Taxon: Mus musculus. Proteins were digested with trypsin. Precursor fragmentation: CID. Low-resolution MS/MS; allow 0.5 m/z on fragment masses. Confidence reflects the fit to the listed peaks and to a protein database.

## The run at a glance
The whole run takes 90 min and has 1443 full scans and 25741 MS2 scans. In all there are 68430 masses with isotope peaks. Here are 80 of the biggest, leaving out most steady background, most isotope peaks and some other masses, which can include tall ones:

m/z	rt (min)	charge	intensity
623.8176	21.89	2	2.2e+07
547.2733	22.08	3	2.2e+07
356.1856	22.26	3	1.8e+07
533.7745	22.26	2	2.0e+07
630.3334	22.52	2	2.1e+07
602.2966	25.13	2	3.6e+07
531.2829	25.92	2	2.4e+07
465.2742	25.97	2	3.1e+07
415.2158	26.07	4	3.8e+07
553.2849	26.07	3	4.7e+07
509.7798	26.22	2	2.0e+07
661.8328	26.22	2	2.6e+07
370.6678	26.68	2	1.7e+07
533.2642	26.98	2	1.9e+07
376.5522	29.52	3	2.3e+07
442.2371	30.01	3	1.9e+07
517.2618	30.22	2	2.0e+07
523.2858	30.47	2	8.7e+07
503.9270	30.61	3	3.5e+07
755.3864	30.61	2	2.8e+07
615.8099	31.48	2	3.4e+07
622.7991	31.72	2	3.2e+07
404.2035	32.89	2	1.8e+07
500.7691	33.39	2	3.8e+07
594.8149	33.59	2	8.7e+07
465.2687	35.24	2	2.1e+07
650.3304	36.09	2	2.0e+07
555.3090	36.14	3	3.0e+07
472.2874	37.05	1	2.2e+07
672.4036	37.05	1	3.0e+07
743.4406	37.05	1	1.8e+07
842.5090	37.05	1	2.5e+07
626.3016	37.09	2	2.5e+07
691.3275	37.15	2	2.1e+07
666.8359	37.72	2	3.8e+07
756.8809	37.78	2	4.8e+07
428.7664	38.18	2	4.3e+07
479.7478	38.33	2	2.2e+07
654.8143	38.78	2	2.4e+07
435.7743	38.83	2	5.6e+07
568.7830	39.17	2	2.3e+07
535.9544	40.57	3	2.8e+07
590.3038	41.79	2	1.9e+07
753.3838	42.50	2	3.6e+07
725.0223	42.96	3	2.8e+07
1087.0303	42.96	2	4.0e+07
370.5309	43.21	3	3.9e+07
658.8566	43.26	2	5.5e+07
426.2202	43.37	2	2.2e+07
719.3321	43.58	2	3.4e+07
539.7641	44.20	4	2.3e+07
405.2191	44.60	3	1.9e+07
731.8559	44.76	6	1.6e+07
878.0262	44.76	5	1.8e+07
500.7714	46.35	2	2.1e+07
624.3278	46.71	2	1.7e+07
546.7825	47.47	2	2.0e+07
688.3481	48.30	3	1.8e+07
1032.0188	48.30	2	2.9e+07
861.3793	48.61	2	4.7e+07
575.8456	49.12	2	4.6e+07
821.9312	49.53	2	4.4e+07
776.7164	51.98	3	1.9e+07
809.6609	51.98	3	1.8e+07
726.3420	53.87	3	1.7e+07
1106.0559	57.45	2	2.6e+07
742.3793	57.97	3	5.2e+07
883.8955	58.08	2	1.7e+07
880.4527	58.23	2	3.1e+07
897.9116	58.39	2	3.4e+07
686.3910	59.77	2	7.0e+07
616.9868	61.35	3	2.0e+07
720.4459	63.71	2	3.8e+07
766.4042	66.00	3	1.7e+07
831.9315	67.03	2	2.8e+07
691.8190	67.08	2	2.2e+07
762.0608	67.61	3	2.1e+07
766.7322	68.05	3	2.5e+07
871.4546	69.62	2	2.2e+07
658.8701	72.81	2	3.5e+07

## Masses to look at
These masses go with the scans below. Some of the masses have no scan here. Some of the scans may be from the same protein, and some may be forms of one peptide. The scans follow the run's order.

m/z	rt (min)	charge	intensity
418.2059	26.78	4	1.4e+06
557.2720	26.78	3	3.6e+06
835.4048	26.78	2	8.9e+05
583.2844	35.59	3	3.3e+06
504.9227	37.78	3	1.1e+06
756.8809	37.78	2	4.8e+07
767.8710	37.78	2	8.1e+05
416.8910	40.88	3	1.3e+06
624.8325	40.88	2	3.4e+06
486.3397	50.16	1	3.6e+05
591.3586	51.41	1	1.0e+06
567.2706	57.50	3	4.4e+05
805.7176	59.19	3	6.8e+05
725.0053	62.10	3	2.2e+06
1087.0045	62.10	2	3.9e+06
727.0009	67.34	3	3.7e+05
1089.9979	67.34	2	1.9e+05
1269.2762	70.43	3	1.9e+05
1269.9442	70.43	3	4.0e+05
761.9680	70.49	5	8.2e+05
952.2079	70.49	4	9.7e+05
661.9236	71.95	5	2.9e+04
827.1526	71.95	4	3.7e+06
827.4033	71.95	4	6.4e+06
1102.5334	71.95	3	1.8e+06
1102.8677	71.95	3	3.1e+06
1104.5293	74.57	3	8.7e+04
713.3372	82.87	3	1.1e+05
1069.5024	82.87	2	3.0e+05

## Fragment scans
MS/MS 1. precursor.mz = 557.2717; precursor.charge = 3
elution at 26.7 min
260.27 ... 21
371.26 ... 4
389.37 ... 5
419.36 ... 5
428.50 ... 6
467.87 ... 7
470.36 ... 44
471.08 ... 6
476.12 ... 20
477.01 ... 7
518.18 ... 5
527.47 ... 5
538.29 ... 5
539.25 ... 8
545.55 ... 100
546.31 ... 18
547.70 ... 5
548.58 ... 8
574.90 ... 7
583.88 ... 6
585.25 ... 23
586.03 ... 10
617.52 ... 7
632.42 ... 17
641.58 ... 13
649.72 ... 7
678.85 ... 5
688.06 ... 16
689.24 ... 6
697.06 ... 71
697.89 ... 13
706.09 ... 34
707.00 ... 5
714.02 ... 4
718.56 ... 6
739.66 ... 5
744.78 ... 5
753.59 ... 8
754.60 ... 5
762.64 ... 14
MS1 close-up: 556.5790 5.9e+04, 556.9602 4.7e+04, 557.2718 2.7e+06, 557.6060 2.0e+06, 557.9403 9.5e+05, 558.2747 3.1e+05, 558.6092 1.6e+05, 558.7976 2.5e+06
Peptide candidates:
1. EDQKGQEHTIDELK, probability 99%
From: Microtubule-associated protein 2 (Map2, P20357)
Fragment ions: 697.06 -> b12-H2O++ | 706.09 -> b12++ | 585.25 -> y10++ | 260.27 -> y2 | 476.12 -> y12+++ | 632.42 -> b11-H2O++ | 762.64 -> b13++ | 641.58 -> b11++ | 617.52 -> y5 | 583.88 -> b10++ | 718.56 -> y6 | 389.37 -> y3 | 527.47 -> b9++ | 371.26 -> y3-H2O

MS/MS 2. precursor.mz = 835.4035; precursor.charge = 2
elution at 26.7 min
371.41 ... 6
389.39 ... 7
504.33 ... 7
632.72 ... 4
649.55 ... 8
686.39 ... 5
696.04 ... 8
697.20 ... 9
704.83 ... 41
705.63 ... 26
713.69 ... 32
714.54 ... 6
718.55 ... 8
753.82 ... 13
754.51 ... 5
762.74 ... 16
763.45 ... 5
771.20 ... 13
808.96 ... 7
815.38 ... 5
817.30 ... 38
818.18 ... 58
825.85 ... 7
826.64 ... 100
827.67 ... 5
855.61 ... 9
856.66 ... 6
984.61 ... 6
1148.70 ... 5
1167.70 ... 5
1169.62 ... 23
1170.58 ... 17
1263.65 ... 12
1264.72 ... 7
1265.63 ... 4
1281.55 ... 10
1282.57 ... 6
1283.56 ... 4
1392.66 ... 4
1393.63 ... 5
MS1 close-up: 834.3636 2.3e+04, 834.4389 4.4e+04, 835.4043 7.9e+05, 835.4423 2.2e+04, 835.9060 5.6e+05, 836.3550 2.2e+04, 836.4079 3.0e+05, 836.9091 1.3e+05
Peptide candidates:
1. EDQKGQEHTIDELK, probability 99%
From: Microtubule-associated protein 2 (Map2, P20357)
Fragment ions: 826.64 -> p-H2O++ | 713.69 -> y12++ | 1169.62 -> y10 | 1170.58 -> y10 isotope | 771.20 -> y13++ | 1263.65 -> b11-H2O | 1281.55 -> b11 | 855.61 -> y7 | 718.55 -> y6 | 649.55 -> y11++ | 389.39 -> y3 | 504.33 -> y4 | 1282.57 -> b11 isotope | 371.41 -> y3-H2O | 984.61 -> y8 | 856.66 -> y7 isotope | 1393.63 -> b12-NH3 | 815.38 -> b7 | 1148.70 -> b10-H2O | 686.39 -> b6 | 1392.66 -> b12-H2O

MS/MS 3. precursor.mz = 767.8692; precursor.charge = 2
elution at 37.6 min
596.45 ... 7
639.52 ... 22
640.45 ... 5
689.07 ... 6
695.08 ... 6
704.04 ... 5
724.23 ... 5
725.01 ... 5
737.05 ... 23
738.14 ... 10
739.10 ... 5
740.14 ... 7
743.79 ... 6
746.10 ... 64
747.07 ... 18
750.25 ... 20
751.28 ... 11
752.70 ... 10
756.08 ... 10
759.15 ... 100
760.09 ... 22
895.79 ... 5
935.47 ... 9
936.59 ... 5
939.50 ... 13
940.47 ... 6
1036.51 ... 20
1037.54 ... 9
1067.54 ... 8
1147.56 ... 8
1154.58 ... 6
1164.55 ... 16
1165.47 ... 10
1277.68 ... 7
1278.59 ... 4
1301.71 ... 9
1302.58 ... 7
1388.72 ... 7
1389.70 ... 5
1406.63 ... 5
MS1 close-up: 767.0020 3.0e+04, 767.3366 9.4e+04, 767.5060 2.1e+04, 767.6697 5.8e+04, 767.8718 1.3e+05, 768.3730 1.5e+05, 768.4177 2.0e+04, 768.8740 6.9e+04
Peptide candidates:
1. TGVIQTSTEQSFSK + a sodium ion in place of a proton (+21.982 Da) (site open), probability 90%
From: Microtubule-associated protein 2 (Map2, P20357)
Fragment ions: 759.15 -> p-H2O++ | 639.52 -> y11++ | 1036.51 -> y9 | 1164.55 -> y10 | 939.50 -> b9 | 1165.47 -> y10 isotope | 1301.71 -> b12 | 935.47 -> y8 | 1037.54 -> y9 isotope | 1147.56 -> y10-NH3 | 1067.54 -> b10 | 596.45 -> y5 | 1302.58 -> b12 isotope | 1277.68 -> y11 | 1388.72 -> b13 | 940.47 -> b9 isotope | 689.07 -> y12++ | 1154.58 -> b11 | 1389.70 -> b13 isotope | 936.59 -> y8 isotope | 1278.59 -> y11 isotope

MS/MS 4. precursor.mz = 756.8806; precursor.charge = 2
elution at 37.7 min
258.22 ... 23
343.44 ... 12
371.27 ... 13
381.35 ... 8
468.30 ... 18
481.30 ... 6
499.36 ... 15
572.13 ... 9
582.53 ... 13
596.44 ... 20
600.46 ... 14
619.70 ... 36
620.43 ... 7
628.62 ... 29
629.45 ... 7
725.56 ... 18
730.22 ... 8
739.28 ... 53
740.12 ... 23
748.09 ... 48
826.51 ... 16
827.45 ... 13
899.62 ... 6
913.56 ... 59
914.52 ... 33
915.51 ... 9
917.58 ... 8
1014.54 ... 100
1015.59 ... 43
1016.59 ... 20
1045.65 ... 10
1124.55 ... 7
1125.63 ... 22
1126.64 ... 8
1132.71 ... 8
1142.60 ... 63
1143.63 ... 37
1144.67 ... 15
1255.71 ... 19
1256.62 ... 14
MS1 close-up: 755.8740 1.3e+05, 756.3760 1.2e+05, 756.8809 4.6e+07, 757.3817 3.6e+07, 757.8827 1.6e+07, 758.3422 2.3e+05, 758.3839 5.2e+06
Against scan 3, this peptide measures about 21.98 Da lighter. Shared peaks include scan 3's y5. Shifted by that mass: scan 3's b9 to 917.58, b10 to 1045.65, b11 to 1132.71, y8 to 913.56, y9 to 1014.54.
Peptide candidates:
1. TGVIQTSTEQSFSK, probability 99%
From: Microtubule-associated protein 2 (Map2, P20357)
Fragment ions: 1014.54 -> y9 | 1142.60 -> y10 | 913.56 -> y8 | 748.09 -> p-H2O++ | 1015.59 -> y9 isotope | 1143.63 -> y10 isotope | 914.52 -> y8 isotope | 628.62 -> y11++ | 258.22 -> b3 | 1125.63 -> y10-NH3 | 596.44 -> y5 | 1255.71 -> y11 | 725.56 -> y6 | 468.30 -> y4 | 826.51 -> y7 | 499.36 -> b5 | 1256.62 -> y11 isotope | 600.46 -> b6 | 582.53 -> b6-H2O | 371.27 -> b4 | 1045.65 -> b10 | 572.13 -> y10++ | 917.58 -> b9 | 1132.71 -> b11 | 381.35 -> y3 | 1126.64 -> y10-NH3 isotope | 1124.55 -> y10-H2O | 481.30 -> b5-H2O | 899.62 -> b9-H2O

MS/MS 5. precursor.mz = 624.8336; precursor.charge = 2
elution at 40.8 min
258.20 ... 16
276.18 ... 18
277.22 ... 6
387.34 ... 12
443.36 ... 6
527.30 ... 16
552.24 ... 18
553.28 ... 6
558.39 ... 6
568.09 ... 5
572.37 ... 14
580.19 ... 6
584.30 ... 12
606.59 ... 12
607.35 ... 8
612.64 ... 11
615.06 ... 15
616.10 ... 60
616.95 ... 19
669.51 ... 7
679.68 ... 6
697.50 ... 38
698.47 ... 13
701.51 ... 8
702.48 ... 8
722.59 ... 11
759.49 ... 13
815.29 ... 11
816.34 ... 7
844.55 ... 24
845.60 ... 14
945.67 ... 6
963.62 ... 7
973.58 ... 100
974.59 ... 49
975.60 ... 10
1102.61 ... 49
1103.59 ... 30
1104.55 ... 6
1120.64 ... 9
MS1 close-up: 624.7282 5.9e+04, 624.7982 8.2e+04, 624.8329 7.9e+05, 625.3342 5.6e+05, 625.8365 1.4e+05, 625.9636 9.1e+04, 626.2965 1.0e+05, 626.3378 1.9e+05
Peptide candidates:
1. REIQGLFEEK, probability 99%
From: Microtubule-associated protein 2 (Map2, P20357)
Fragment ions: 973.58 -> b8 | 616.10 -> p-H2O++ | 1102.61 -> b9 | 974.59 -> b8 isotope | 697.50 -> b6 | 1103.59 -> b9 isotope | 844.55 -> b7 | 276.18 -> y2 | 552.24 -> y4 | 258.20 -> a2 or y2-H2O | 527.30 -> b4 | 845.60 -> b7 isotope | 698.47 -> b6 isotope | 584.30 -> b5 | 387.34 -> y3-H2O | 722.59 -> y6 | 669.51 -> a6 | 963.62 -> y8 | 553.28 -> y4 isotope

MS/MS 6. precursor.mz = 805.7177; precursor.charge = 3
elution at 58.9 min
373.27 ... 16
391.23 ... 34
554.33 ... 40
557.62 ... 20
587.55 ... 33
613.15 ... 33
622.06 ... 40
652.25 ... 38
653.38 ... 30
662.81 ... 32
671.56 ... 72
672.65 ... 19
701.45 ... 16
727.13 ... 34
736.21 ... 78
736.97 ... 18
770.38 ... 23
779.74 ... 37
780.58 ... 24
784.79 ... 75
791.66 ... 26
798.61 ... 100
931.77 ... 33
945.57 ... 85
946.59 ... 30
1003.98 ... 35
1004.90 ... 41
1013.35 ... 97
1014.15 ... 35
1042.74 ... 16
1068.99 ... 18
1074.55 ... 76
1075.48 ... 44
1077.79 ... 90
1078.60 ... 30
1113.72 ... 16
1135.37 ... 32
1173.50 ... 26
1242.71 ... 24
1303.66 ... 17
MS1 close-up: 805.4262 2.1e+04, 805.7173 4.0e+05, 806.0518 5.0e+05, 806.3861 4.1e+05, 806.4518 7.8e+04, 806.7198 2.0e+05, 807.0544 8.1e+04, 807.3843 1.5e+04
Peptide candidates:
1. NKLEGAGSATIAEVEM(ox)PFYEDK, probability 99%
From: Microtubule-associated protein 2 (Map2, P20357)
Fragment ions: 798.61 -> y6 | 1013.35 -> b19++ | 1077.79 -> b20++ | 945.57 -> y7 | 736.21 -> b15++ | 1074.55 -> y8 | 671.56 -> b14++ | 1075.48 -> y8 isotope | 622.06 -> b13++ | 554.33 -> y4 | 391.23 -> y3 | 727.13 -> b15-H2O++ | 931.77 -> b18++ | 587.55 -> y9++ | 1135.37 -> b21++ | 946.59 -> y7 isotope | 1173.50 -> y9 | 1242.71 -> b13 | 557.62 -> b12++ | 1068.99 -> b20-H2O++ or b20-NH3++ | 701.45 -> y5 | 1113.72 -> b12 | 373.27 -> y3-H2O | 1042.74 -> b11

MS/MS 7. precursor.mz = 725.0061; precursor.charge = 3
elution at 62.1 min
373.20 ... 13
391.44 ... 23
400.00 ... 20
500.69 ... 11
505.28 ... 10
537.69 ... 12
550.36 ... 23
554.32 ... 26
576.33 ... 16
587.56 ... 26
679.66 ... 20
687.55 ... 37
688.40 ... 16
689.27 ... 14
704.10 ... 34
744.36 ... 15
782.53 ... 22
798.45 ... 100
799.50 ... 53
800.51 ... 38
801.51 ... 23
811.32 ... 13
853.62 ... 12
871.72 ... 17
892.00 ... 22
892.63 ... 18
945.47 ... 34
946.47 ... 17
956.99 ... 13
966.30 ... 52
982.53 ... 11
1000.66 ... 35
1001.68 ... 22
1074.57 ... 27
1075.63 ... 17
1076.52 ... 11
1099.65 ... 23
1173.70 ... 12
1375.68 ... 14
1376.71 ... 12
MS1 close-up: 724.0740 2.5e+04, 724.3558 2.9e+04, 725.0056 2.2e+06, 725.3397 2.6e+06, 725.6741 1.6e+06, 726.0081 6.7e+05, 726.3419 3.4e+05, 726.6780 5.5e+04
Against scan 6, the neutral mass is about 242.13 Da lighter. Shared peaks include scan 6's y4, y6, y7, y8, y9 and y9++. Moved by the same mass, divided by the ion's charge: that scan's b13 to 1000.66 (b11 here), b14++ to 550.36 (b12++ here), b19++ to 892.00 (b17++ here).
Peptide candidates:
1. LEGAGSATIAEVEM(ox)PFYEDK, probability 99%
From: Microtubule-associated protein 2 (Map2, P20357)
Fragment ions: 798.45 -> y6 | 799.50 -> y6 isotope | 966.30 -> y18++ | 687.55 -> y11++ | 1000.66 -> b11 | 945.47 -> y7 | 1074.57 -> y8 | 587.56 -> y9++ | 554.32 -> y4 | 550.36 -> b12++ | 1099.65 -> b12 | 1001.68 -> b11 isotope | 892.00 -> b17++ | 782.53 -> b9-H2O | 400.00 -> y6++ | 679.66 -> b14-H2O++ | 1075.63 -> y8 isotope | 946.47 -> y7 isotope | 1375.68 -> b14 | 373.20 -> y3-H2O | 1376.71 -> b14 isotope | 1173.70 -> y9

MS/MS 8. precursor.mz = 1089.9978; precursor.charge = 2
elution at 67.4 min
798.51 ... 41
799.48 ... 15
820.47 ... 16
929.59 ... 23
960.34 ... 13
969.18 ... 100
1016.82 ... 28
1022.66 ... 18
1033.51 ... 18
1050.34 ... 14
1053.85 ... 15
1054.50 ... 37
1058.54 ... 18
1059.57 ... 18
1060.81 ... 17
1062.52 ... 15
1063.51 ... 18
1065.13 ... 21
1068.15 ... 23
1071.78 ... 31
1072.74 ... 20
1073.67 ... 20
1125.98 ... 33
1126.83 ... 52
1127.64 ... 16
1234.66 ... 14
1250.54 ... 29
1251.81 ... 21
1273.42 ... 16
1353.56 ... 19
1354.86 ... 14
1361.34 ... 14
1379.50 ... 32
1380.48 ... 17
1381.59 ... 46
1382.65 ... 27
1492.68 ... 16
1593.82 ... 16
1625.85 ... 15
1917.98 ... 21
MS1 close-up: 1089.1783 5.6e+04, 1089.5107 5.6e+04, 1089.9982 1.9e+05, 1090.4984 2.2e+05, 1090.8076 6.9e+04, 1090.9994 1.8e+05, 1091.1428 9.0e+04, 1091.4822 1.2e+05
Compared with scan 7, the neutral mass is about 5.98 Da heavier. The peaks in common include scan 7's y6. Shifted by that mass, divided by the ion's charge: that scan's b14 to 1381.59, y18++ to 969.18.
Peptide candidates:
1. LEGAGSATIAEVEMPFYEDK plus a sodium ion in place of a proton (+21.982 Da), site not determined, probability 90%
From: Microtubule-associated protein 2 (Map2, P20357)
Fragment ions: 969.18 -> y18++ | 1381.59 -> b14 | 798.51 -> y6 | 1379.50 -> y11 | 1250.54 -> b13 | 1382.65 -> b14 isotope | 929.59 -> y7 | 1917.98 -> b18 | 1058.54 -> y8 | 1033.51 -> y19++ | 1022.66 -> b11 | 1380.48 -> y11 isotope | 1492.68 -> y12 | 1593.82 -> y13 | 1625.85 -> b16 | 799.48 -> y6 isotope

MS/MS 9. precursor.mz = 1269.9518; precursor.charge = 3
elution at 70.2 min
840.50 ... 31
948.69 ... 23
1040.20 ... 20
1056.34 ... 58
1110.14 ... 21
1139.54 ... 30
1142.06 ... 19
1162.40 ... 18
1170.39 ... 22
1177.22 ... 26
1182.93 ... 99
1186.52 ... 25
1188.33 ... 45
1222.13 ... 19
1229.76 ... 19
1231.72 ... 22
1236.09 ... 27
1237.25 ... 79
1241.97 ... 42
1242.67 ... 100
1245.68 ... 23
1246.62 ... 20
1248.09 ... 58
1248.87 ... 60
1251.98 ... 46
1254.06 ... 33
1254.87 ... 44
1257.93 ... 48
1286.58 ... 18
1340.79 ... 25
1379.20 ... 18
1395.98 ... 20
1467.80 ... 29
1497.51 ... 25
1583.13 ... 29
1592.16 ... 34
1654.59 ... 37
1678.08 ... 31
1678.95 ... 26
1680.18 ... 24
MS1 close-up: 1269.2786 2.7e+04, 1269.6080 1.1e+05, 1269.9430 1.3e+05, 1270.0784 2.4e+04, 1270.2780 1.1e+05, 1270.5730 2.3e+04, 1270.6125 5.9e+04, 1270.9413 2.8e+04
Peptide candidates:
1. EDQKGQEHTIDELKQDSFPISLEQAVTDAAM(ox)TSK via the M+2 peak, probability 45%
From: Microtubule-associated protein 2 (Map2, P20357), if the peptide is right
Fragment ions: 1188.33 -> y32+++ | 1592.16 -> b28++ | 1678.08 -> y16 | 840.50 -> y8 | 1583.13 -> b28-H2O++ | 1467.80 -> y14 | 1678.95 -> y16 isotope | 1170.39 -> b20++ | 1142.06 -> y21++

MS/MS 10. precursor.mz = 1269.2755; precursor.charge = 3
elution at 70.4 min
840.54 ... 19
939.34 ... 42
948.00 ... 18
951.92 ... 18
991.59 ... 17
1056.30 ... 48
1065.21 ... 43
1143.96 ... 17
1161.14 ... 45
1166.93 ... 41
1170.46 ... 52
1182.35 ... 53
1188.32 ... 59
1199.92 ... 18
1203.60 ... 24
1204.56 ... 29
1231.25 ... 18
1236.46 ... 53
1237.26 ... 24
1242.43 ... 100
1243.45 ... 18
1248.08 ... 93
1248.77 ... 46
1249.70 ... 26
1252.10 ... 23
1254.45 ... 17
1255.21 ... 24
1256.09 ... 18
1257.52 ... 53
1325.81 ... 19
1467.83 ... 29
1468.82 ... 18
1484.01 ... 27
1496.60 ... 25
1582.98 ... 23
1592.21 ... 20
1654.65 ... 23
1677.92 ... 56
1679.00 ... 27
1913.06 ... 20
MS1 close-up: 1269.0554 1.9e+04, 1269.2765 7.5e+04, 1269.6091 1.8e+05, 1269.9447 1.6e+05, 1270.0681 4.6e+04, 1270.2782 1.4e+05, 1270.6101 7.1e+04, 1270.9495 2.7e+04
Peptide candidates:
1. EDQKGQEHTIDELKQDSFPISLEQAVTDAAM(ox)TSK, probability 90%
From: Microtubule-associated protein 2 (Map2, P20357)
Fragment ions: 1188.32 -> y32+++ | 1677.92 -> y16 | 1170.46 -> b20++ | 1056.30 -> b18-H2O++ | 1161.14 -> b20-H2O++ | 1065.21 -> b18++ | 939.34 -> y9 | 1204.56 -> b21-H2O++ | 1467.83 -> y14 | 1484.01 -> b26++ | 1679.00 -> y16 isotope | 1496.60 -> y27++ | 1582.98 -> b28-H2O++ | 1592.21 -> b28++ | 840.54 -> y8 | 1325.81 -> b23-H2O++ | 1468.82 -> y14 isotope | 1254.45 -> y23-H2O++ | 991.59 -> b17++

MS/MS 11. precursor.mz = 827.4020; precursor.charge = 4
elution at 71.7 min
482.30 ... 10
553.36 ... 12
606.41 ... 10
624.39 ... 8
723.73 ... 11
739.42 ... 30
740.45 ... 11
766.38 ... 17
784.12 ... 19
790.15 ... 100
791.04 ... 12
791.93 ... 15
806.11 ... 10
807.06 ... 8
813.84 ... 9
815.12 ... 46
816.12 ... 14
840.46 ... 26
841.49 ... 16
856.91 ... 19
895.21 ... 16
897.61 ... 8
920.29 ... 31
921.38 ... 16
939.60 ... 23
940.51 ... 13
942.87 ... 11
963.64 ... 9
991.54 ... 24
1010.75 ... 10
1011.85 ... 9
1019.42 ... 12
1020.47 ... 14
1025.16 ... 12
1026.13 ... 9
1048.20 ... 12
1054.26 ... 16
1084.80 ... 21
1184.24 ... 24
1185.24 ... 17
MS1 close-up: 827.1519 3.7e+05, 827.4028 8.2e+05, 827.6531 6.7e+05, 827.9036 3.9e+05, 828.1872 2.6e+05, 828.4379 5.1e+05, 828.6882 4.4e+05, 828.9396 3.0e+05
Peptide candidates:
1. GQEHTIDELKQDSFPISLEQAVTDAAM(ox)TSK via the M+1 peak, probability 80%
From: Microtubule-associated protein 2 (Map2, P20357), if the peptide is right
Fragment ions: 790.15 -> b21+++ | 815.12 -> b14++ | 920.29 -> b16++ | 739.42 -> y7 | 840.46 -> y8 | 1184.24 -> b21++ | 939.60 -> y9 | 1084.80 -> b19++ | 766.38 -> b20+++ | 841.49 -> y8 isotope | 1020.47 -> b18++ | 940.51 -> y9 isotope | 1025.16 -> b28+++ | 553.36 -> y5 or b5 | 723.73 -> b19+++ | 740.45 -> y7 isotope | 1010.75 -> y10 | 482.30 -> y4 | 606.41 -> y6-H2O | 963.64 -> b17++ | 624.39 -> y6

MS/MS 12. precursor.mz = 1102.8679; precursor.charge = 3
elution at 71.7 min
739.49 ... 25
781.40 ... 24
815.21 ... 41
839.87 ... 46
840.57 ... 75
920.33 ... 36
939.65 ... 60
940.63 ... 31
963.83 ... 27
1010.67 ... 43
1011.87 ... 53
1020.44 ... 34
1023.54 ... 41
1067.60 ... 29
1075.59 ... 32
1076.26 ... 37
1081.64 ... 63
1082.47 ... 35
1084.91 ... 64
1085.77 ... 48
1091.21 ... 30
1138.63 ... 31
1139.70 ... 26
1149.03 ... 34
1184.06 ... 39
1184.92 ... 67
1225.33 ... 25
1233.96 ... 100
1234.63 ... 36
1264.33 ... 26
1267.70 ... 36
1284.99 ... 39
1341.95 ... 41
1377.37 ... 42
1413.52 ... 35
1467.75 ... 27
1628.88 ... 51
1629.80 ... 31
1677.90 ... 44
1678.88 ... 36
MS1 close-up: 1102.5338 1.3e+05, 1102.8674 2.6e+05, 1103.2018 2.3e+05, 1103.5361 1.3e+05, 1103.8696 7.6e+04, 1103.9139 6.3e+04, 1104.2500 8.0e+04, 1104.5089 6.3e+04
Against scan 10, the neutral mass is about 499.22 Da lighter. The peaks in common include scan 10's y8, y9, y14 and y16.
Peptide candidates:
1. GQEHTIDELKQ(deam)DSFPISLEQAVTDAAM(ox)TSK, probability 55%
2. GQEHTIDELKQDSFPISLEQAVTDAAM(ox)TSK via the M+1 peak, probability 20%
The extra dalton could be deamidation or an isotope peak.
From: Microtubule-associated protein 2 (Map2, P20357), if the peptide is right
Fragment ions (top candidate): 840.57 -> y8 | 1184.92 -> b21++ | 939.65 -> y9 | 839.87 -> y16++ | 1677.90 -> y16 | 1010.67 -> y10 | 1023.54 -> b9 | 1284.99 -> b23++ | 1678.88 -> y16 isotope | 1267.70 -> y12 | 1413.52 -> b26++ | 1020.44 -> b18++ | 1149.03 -> b20++ | 940.63 -> y9 isotope | 1138.63 -> y11 | 963.83 -> b17++ | 1467.75 -> y14 | 1139.70 -> y11 isotope | 1225.33 -> b22-H2O++ | 739.49 -> y7 | 781.40 -> b7

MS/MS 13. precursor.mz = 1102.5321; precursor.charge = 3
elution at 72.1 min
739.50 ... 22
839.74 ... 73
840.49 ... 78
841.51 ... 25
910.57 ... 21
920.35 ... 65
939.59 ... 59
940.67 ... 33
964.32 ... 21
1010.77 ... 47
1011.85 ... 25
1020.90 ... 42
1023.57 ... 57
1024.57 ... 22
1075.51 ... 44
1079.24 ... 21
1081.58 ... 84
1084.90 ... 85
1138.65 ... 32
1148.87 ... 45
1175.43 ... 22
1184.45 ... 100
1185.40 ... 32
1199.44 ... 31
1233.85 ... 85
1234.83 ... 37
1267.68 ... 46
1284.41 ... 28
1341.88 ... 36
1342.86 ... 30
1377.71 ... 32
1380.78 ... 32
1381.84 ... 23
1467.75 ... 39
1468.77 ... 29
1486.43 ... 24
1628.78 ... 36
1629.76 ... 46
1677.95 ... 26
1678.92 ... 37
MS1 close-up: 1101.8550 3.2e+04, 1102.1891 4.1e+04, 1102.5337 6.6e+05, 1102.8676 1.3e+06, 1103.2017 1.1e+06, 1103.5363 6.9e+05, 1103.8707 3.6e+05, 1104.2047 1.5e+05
Relative to scan 10, this peptide measures about 500.23 Da lighter. The peaks in common include that scan's y8, y9, y14 and y16. Moved by the same mass, divided by the ion's charge: that scan's b20++ to 920.35 (b16++ here), b26++ to 1233.85 (b22++ here), b28++ to 1341.88 (b24++ here).
Peptide candidates:
1. GQEHTIDELKQDSFPISLEQAVTDAAM(ox)TSK, probability 90%
From: Microtubule-associated protein 2 (Map2, P20357)
Fragment ions: 1184.45 -> b21++ | 1084.90 -> b19++ | 1233.85 -> b22++ | 840.49 -> y8 | 839.74 -> y16++ | 920.35 -> b16++ | 939.59 -> y9 | 1023.57 -> b9 | 1010.77 -> y10 | 1267.68 -> y12 | 1629.76 -> b14 isotope | 1148.87 -> b20++ | 1467.75 -> y14 | 1628.78 -> b14 | 1341.88 -> b24++ | 940.67 -> y9 isotope | 1380.78 -> y13 | 1138.65 -> y11 | 1468.77 -> y14 isotope | 1284.41 -> b23++ | 1677.95 -> y16 | 841.51 -> y8 isotope | 1011.85 -> y10 isotope | 1486.43 -> b27++ | 1381.84 -> y13 isotope | 1175.43 -> b21-H2O++ | 739.50 -> y7 | 1024.57 -> b9 isotope | 910.57 -> b8

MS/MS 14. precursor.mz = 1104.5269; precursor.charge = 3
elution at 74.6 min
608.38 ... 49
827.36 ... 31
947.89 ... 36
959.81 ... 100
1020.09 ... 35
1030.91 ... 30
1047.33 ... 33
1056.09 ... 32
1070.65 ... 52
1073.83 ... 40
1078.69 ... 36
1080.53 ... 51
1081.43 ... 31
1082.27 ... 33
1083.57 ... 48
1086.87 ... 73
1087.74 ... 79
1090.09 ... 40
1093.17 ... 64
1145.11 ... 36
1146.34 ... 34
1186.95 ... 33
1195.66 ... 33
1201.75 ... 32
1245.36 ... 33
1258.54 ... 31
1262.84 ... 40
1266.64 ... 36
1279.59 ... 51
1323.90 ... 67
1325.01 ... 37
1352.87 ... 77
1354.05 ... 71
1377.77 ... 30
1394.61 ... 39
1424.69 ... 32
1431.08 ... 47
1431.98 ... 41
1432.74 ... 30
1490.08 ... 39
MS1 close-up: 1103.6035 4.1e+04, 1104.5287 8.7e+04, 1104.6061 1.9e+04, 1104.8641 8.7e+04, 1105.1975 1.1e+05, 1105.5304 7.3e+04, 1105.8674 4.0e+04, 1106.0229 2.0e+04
Peptide candidates:
1. GQEHTIDELKQDSFPISLEQAVTDAAMTSK, carrying a sodium ion in place of a proton (+21.982 Da) at an undetermined site, probability 40%
From: Microtubule-associated protein 2 (Map2, P20357), if the peptide is right
Fragment ions: 959.81 -> y18++ | 1352.87 -> b24++ | 1323.90 -> y24++ | 1279.59 -> b11 | 608.38 -> y6 | 1431.08 -> y26++ | 1394.61 -> b12 | 1145.11 -> y21++ | 1020.09 -> b18++ | 1201.75 -> y22++ | 1056.09 -> b29+++ | 1377.77 -> b12-NH3

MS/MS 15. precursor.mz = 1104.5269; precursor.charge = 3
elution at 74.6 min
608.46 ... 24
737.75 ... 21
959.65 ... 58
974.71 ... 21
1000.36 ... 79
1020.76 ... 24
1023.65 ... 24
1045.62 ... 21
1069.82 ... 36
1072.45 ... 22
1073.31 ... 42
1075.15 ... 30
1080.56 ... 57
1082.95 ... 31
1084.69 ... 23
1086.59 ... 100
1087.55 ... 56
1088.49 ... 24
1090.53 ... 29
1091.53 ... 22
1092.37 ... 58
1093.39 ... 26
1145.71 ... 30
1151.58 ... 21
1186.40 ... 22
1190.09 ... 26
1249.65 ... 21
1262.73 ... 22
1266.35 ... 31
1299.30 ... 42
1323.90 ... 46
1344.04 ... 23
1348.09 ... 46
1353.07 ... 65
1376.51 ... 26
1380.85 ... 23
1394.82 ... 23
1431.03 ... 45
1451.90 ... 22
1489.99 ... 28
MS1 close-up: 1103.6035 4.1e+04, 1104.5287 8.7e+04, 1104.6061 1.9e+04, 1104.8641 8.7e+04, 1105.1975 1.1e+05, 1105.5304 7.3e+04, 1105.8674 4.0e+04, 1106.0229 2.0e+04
Peptide candidates: no reliable match

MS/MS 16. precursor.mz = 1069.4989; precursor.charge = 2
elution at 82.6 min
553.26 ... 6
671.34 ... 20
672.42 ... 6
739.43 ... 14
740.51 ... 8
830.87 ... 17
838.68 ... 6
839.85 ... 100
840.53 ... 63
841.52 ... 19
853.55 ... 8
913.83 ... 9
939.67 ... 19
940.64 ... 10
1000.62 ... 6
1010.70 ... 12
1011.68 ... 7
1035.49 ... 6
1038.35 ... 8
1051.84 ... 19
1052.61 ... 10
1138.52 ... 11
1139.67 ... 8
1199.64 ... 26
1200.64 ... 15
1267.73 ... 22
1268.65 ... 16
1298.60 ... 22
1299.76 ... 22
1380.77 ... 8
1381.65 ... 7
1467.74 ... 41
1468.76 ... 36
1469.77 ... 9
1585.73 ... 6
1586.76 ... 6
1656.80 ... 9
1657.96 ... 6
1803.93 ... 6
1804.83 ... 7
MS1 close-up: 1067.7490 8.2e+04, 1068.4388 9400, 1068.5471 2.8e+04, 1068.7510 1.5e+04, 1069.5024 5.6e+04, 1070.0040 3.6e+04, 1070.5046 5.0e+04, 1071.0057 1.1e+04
Compared with scan 13, the neutral mass is about 1167.59 Da lighter. Shared peaks include scan 13's y8, y9, y10, y11, y12, y13, y14 and y16++.
Peptide candidates:
1. (pyro)-QDSFPISLEQAVTDAAM(ox)TSK, probability 99%
From: Microtubule-associated protein 2 (Map2, P20357)
Fragment ions: 839.85 -> y16++ | 840.53 -> y8 | 1467.74 -> y14 | 1468.76 -> y14 isotope | 1199.64 -> b11 | 1267.73 -> y12 | 1298.60 -> b12 | 1299.76 -> b12 isotope | 671.34 -> b6 | 939.67 -> y9 | 841.52 -> y8 isotope | 1268.65 -> y12 isotope | 1200.64 -> b11 isotope | 739.43 -> y7 | 1010.70 -> y10 | 1138.52 -> y11 | 940.64 -> y9 isotope | 1656.80 -> b16 | 1380.77 -> y13 | 1139.67 -> y11 isotope | 853.55 -> b8-H2O | 1804.83 -> b17 isotope | 1011.68 -> y10 isotope | 672.42 -> b6 isotope | 1585.73 -> b15 | 1586.76 -> b15 isotope | 1000.62 -> b9 | 553.26 -> y5 | 1657.96 -> b16 isotope | 1803.93 -> b17

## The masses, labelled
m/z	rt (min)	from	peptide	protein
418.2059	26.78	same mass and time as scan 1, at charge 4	EDQKGQEHTIDELK	Map2
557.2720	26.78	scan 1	EDQKGQEHTIDELK	Map2
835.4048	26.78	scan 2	EDQKGQEHTIDELK	Map2
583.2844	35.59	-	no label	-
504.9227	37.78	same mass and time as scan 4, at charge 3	TGVIQTSTEQSFSK	Map2
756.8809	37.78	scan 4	TGVIQTSTEQSFSK	Map2
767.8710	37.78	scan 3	TGVIQTSTEQSFSK, carrying a sodium ion in place of a proton (+21.982 Da) at an undetermined site	Map2
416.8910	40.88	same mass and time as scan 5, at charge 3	REIQGLFEEK	Map2
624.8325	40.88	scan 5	REIQGLFEEK	Map2
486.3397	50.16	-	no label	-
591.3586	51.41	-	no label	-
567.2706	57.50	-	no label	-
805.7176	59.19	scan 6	NKLEGAGSATIAEVEM(ox)PFYEDK	Map2
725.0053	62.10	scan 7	LEGAGSATIAEVEM(ox)PFYEDK	Map2
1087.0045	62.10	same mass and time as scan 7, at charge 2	LEGAGSATIAEVEM(ox)PFYEDK	Map2
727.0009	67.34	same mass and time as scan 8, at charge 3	LEGAGSATIAEVEMPFYEDK with a sodium ion in place of a proton (+21.982 Da); the site is not settled	Map2
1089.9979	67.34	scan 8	LEGAGSATIAEVEMPFYEDK, carrying a sodium ion in place of a proton (+21.982 Da) at an undetermined site	Map2
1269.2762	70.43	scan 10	EDQKGQEHTIDELKQDSFPISLEQAVTDAAM(ox)TSK	Map2
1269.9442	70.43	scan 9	EDQKGQEHTIDELKQDSFPISLEQAVTDAAM(ox)TSK via the M+2 peak (only a guess)	Map2, if the peptide is right
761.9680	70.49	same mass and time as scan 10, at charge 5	EDQKGQEHTIDELKQDSFPISLEQAVTDAAM(ox)TSK	Map2
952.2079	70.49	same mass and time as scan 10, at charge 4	EDQKGQEHTIDELKQDSFPISLEQAVTDAAM(ox)TSK	Map2
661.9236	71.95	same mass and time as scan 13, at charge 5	GQEHTIDELKQDSFPISLEQAVTDAAM(ox)TSK	Map2
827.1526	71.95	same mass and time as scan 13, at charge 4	GQEHTIDELKQDSFPISLEQAVTDAAM(ox)TSK	Map2
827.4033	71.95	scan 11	GQEHTIDELKQDSFPISLEQAVTDAAM(ox)TSK via the M+1 peak (uncertain)	Map2, if the peptide is right
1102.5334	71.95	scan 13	GQEHTIDELKQDSFPISLEQAVTDAAM(ox)TSK	Map2
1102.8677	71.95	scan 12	GQEHTIDELKQ(deam)DSFPISLEQAVTDAAM(ox)TSK (uncertain)	Map2, if the peptide is right
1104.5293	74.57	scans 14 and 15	GQEHTIDELKQDSFPISLEQAVTDAAMTSK, carrying a sodium ion in place of a proton (+21.982 Da) at an undetermined site (only a guess)	Map2, if the peptide is right
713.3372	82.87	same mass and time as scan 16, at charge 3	(pyro)-QDSFPISLEQAVTDAAM(ox)TSK	Map2
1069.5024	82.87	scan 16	(pyro)-QDSFPISLEQAVTDAAM(ox)TSK	Map2

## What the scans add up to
- Scans 1, 2, 3, 4, 5, 6, 7, 8, 10, 13 and 16: 8 peptides of Microtubule-associated protein 2 (Map2, P20357). These scans cover residues 466-513, 529-538 and 543-564 of its 1828 residues. Scans 9, 11, 12 and 14 may belong here too.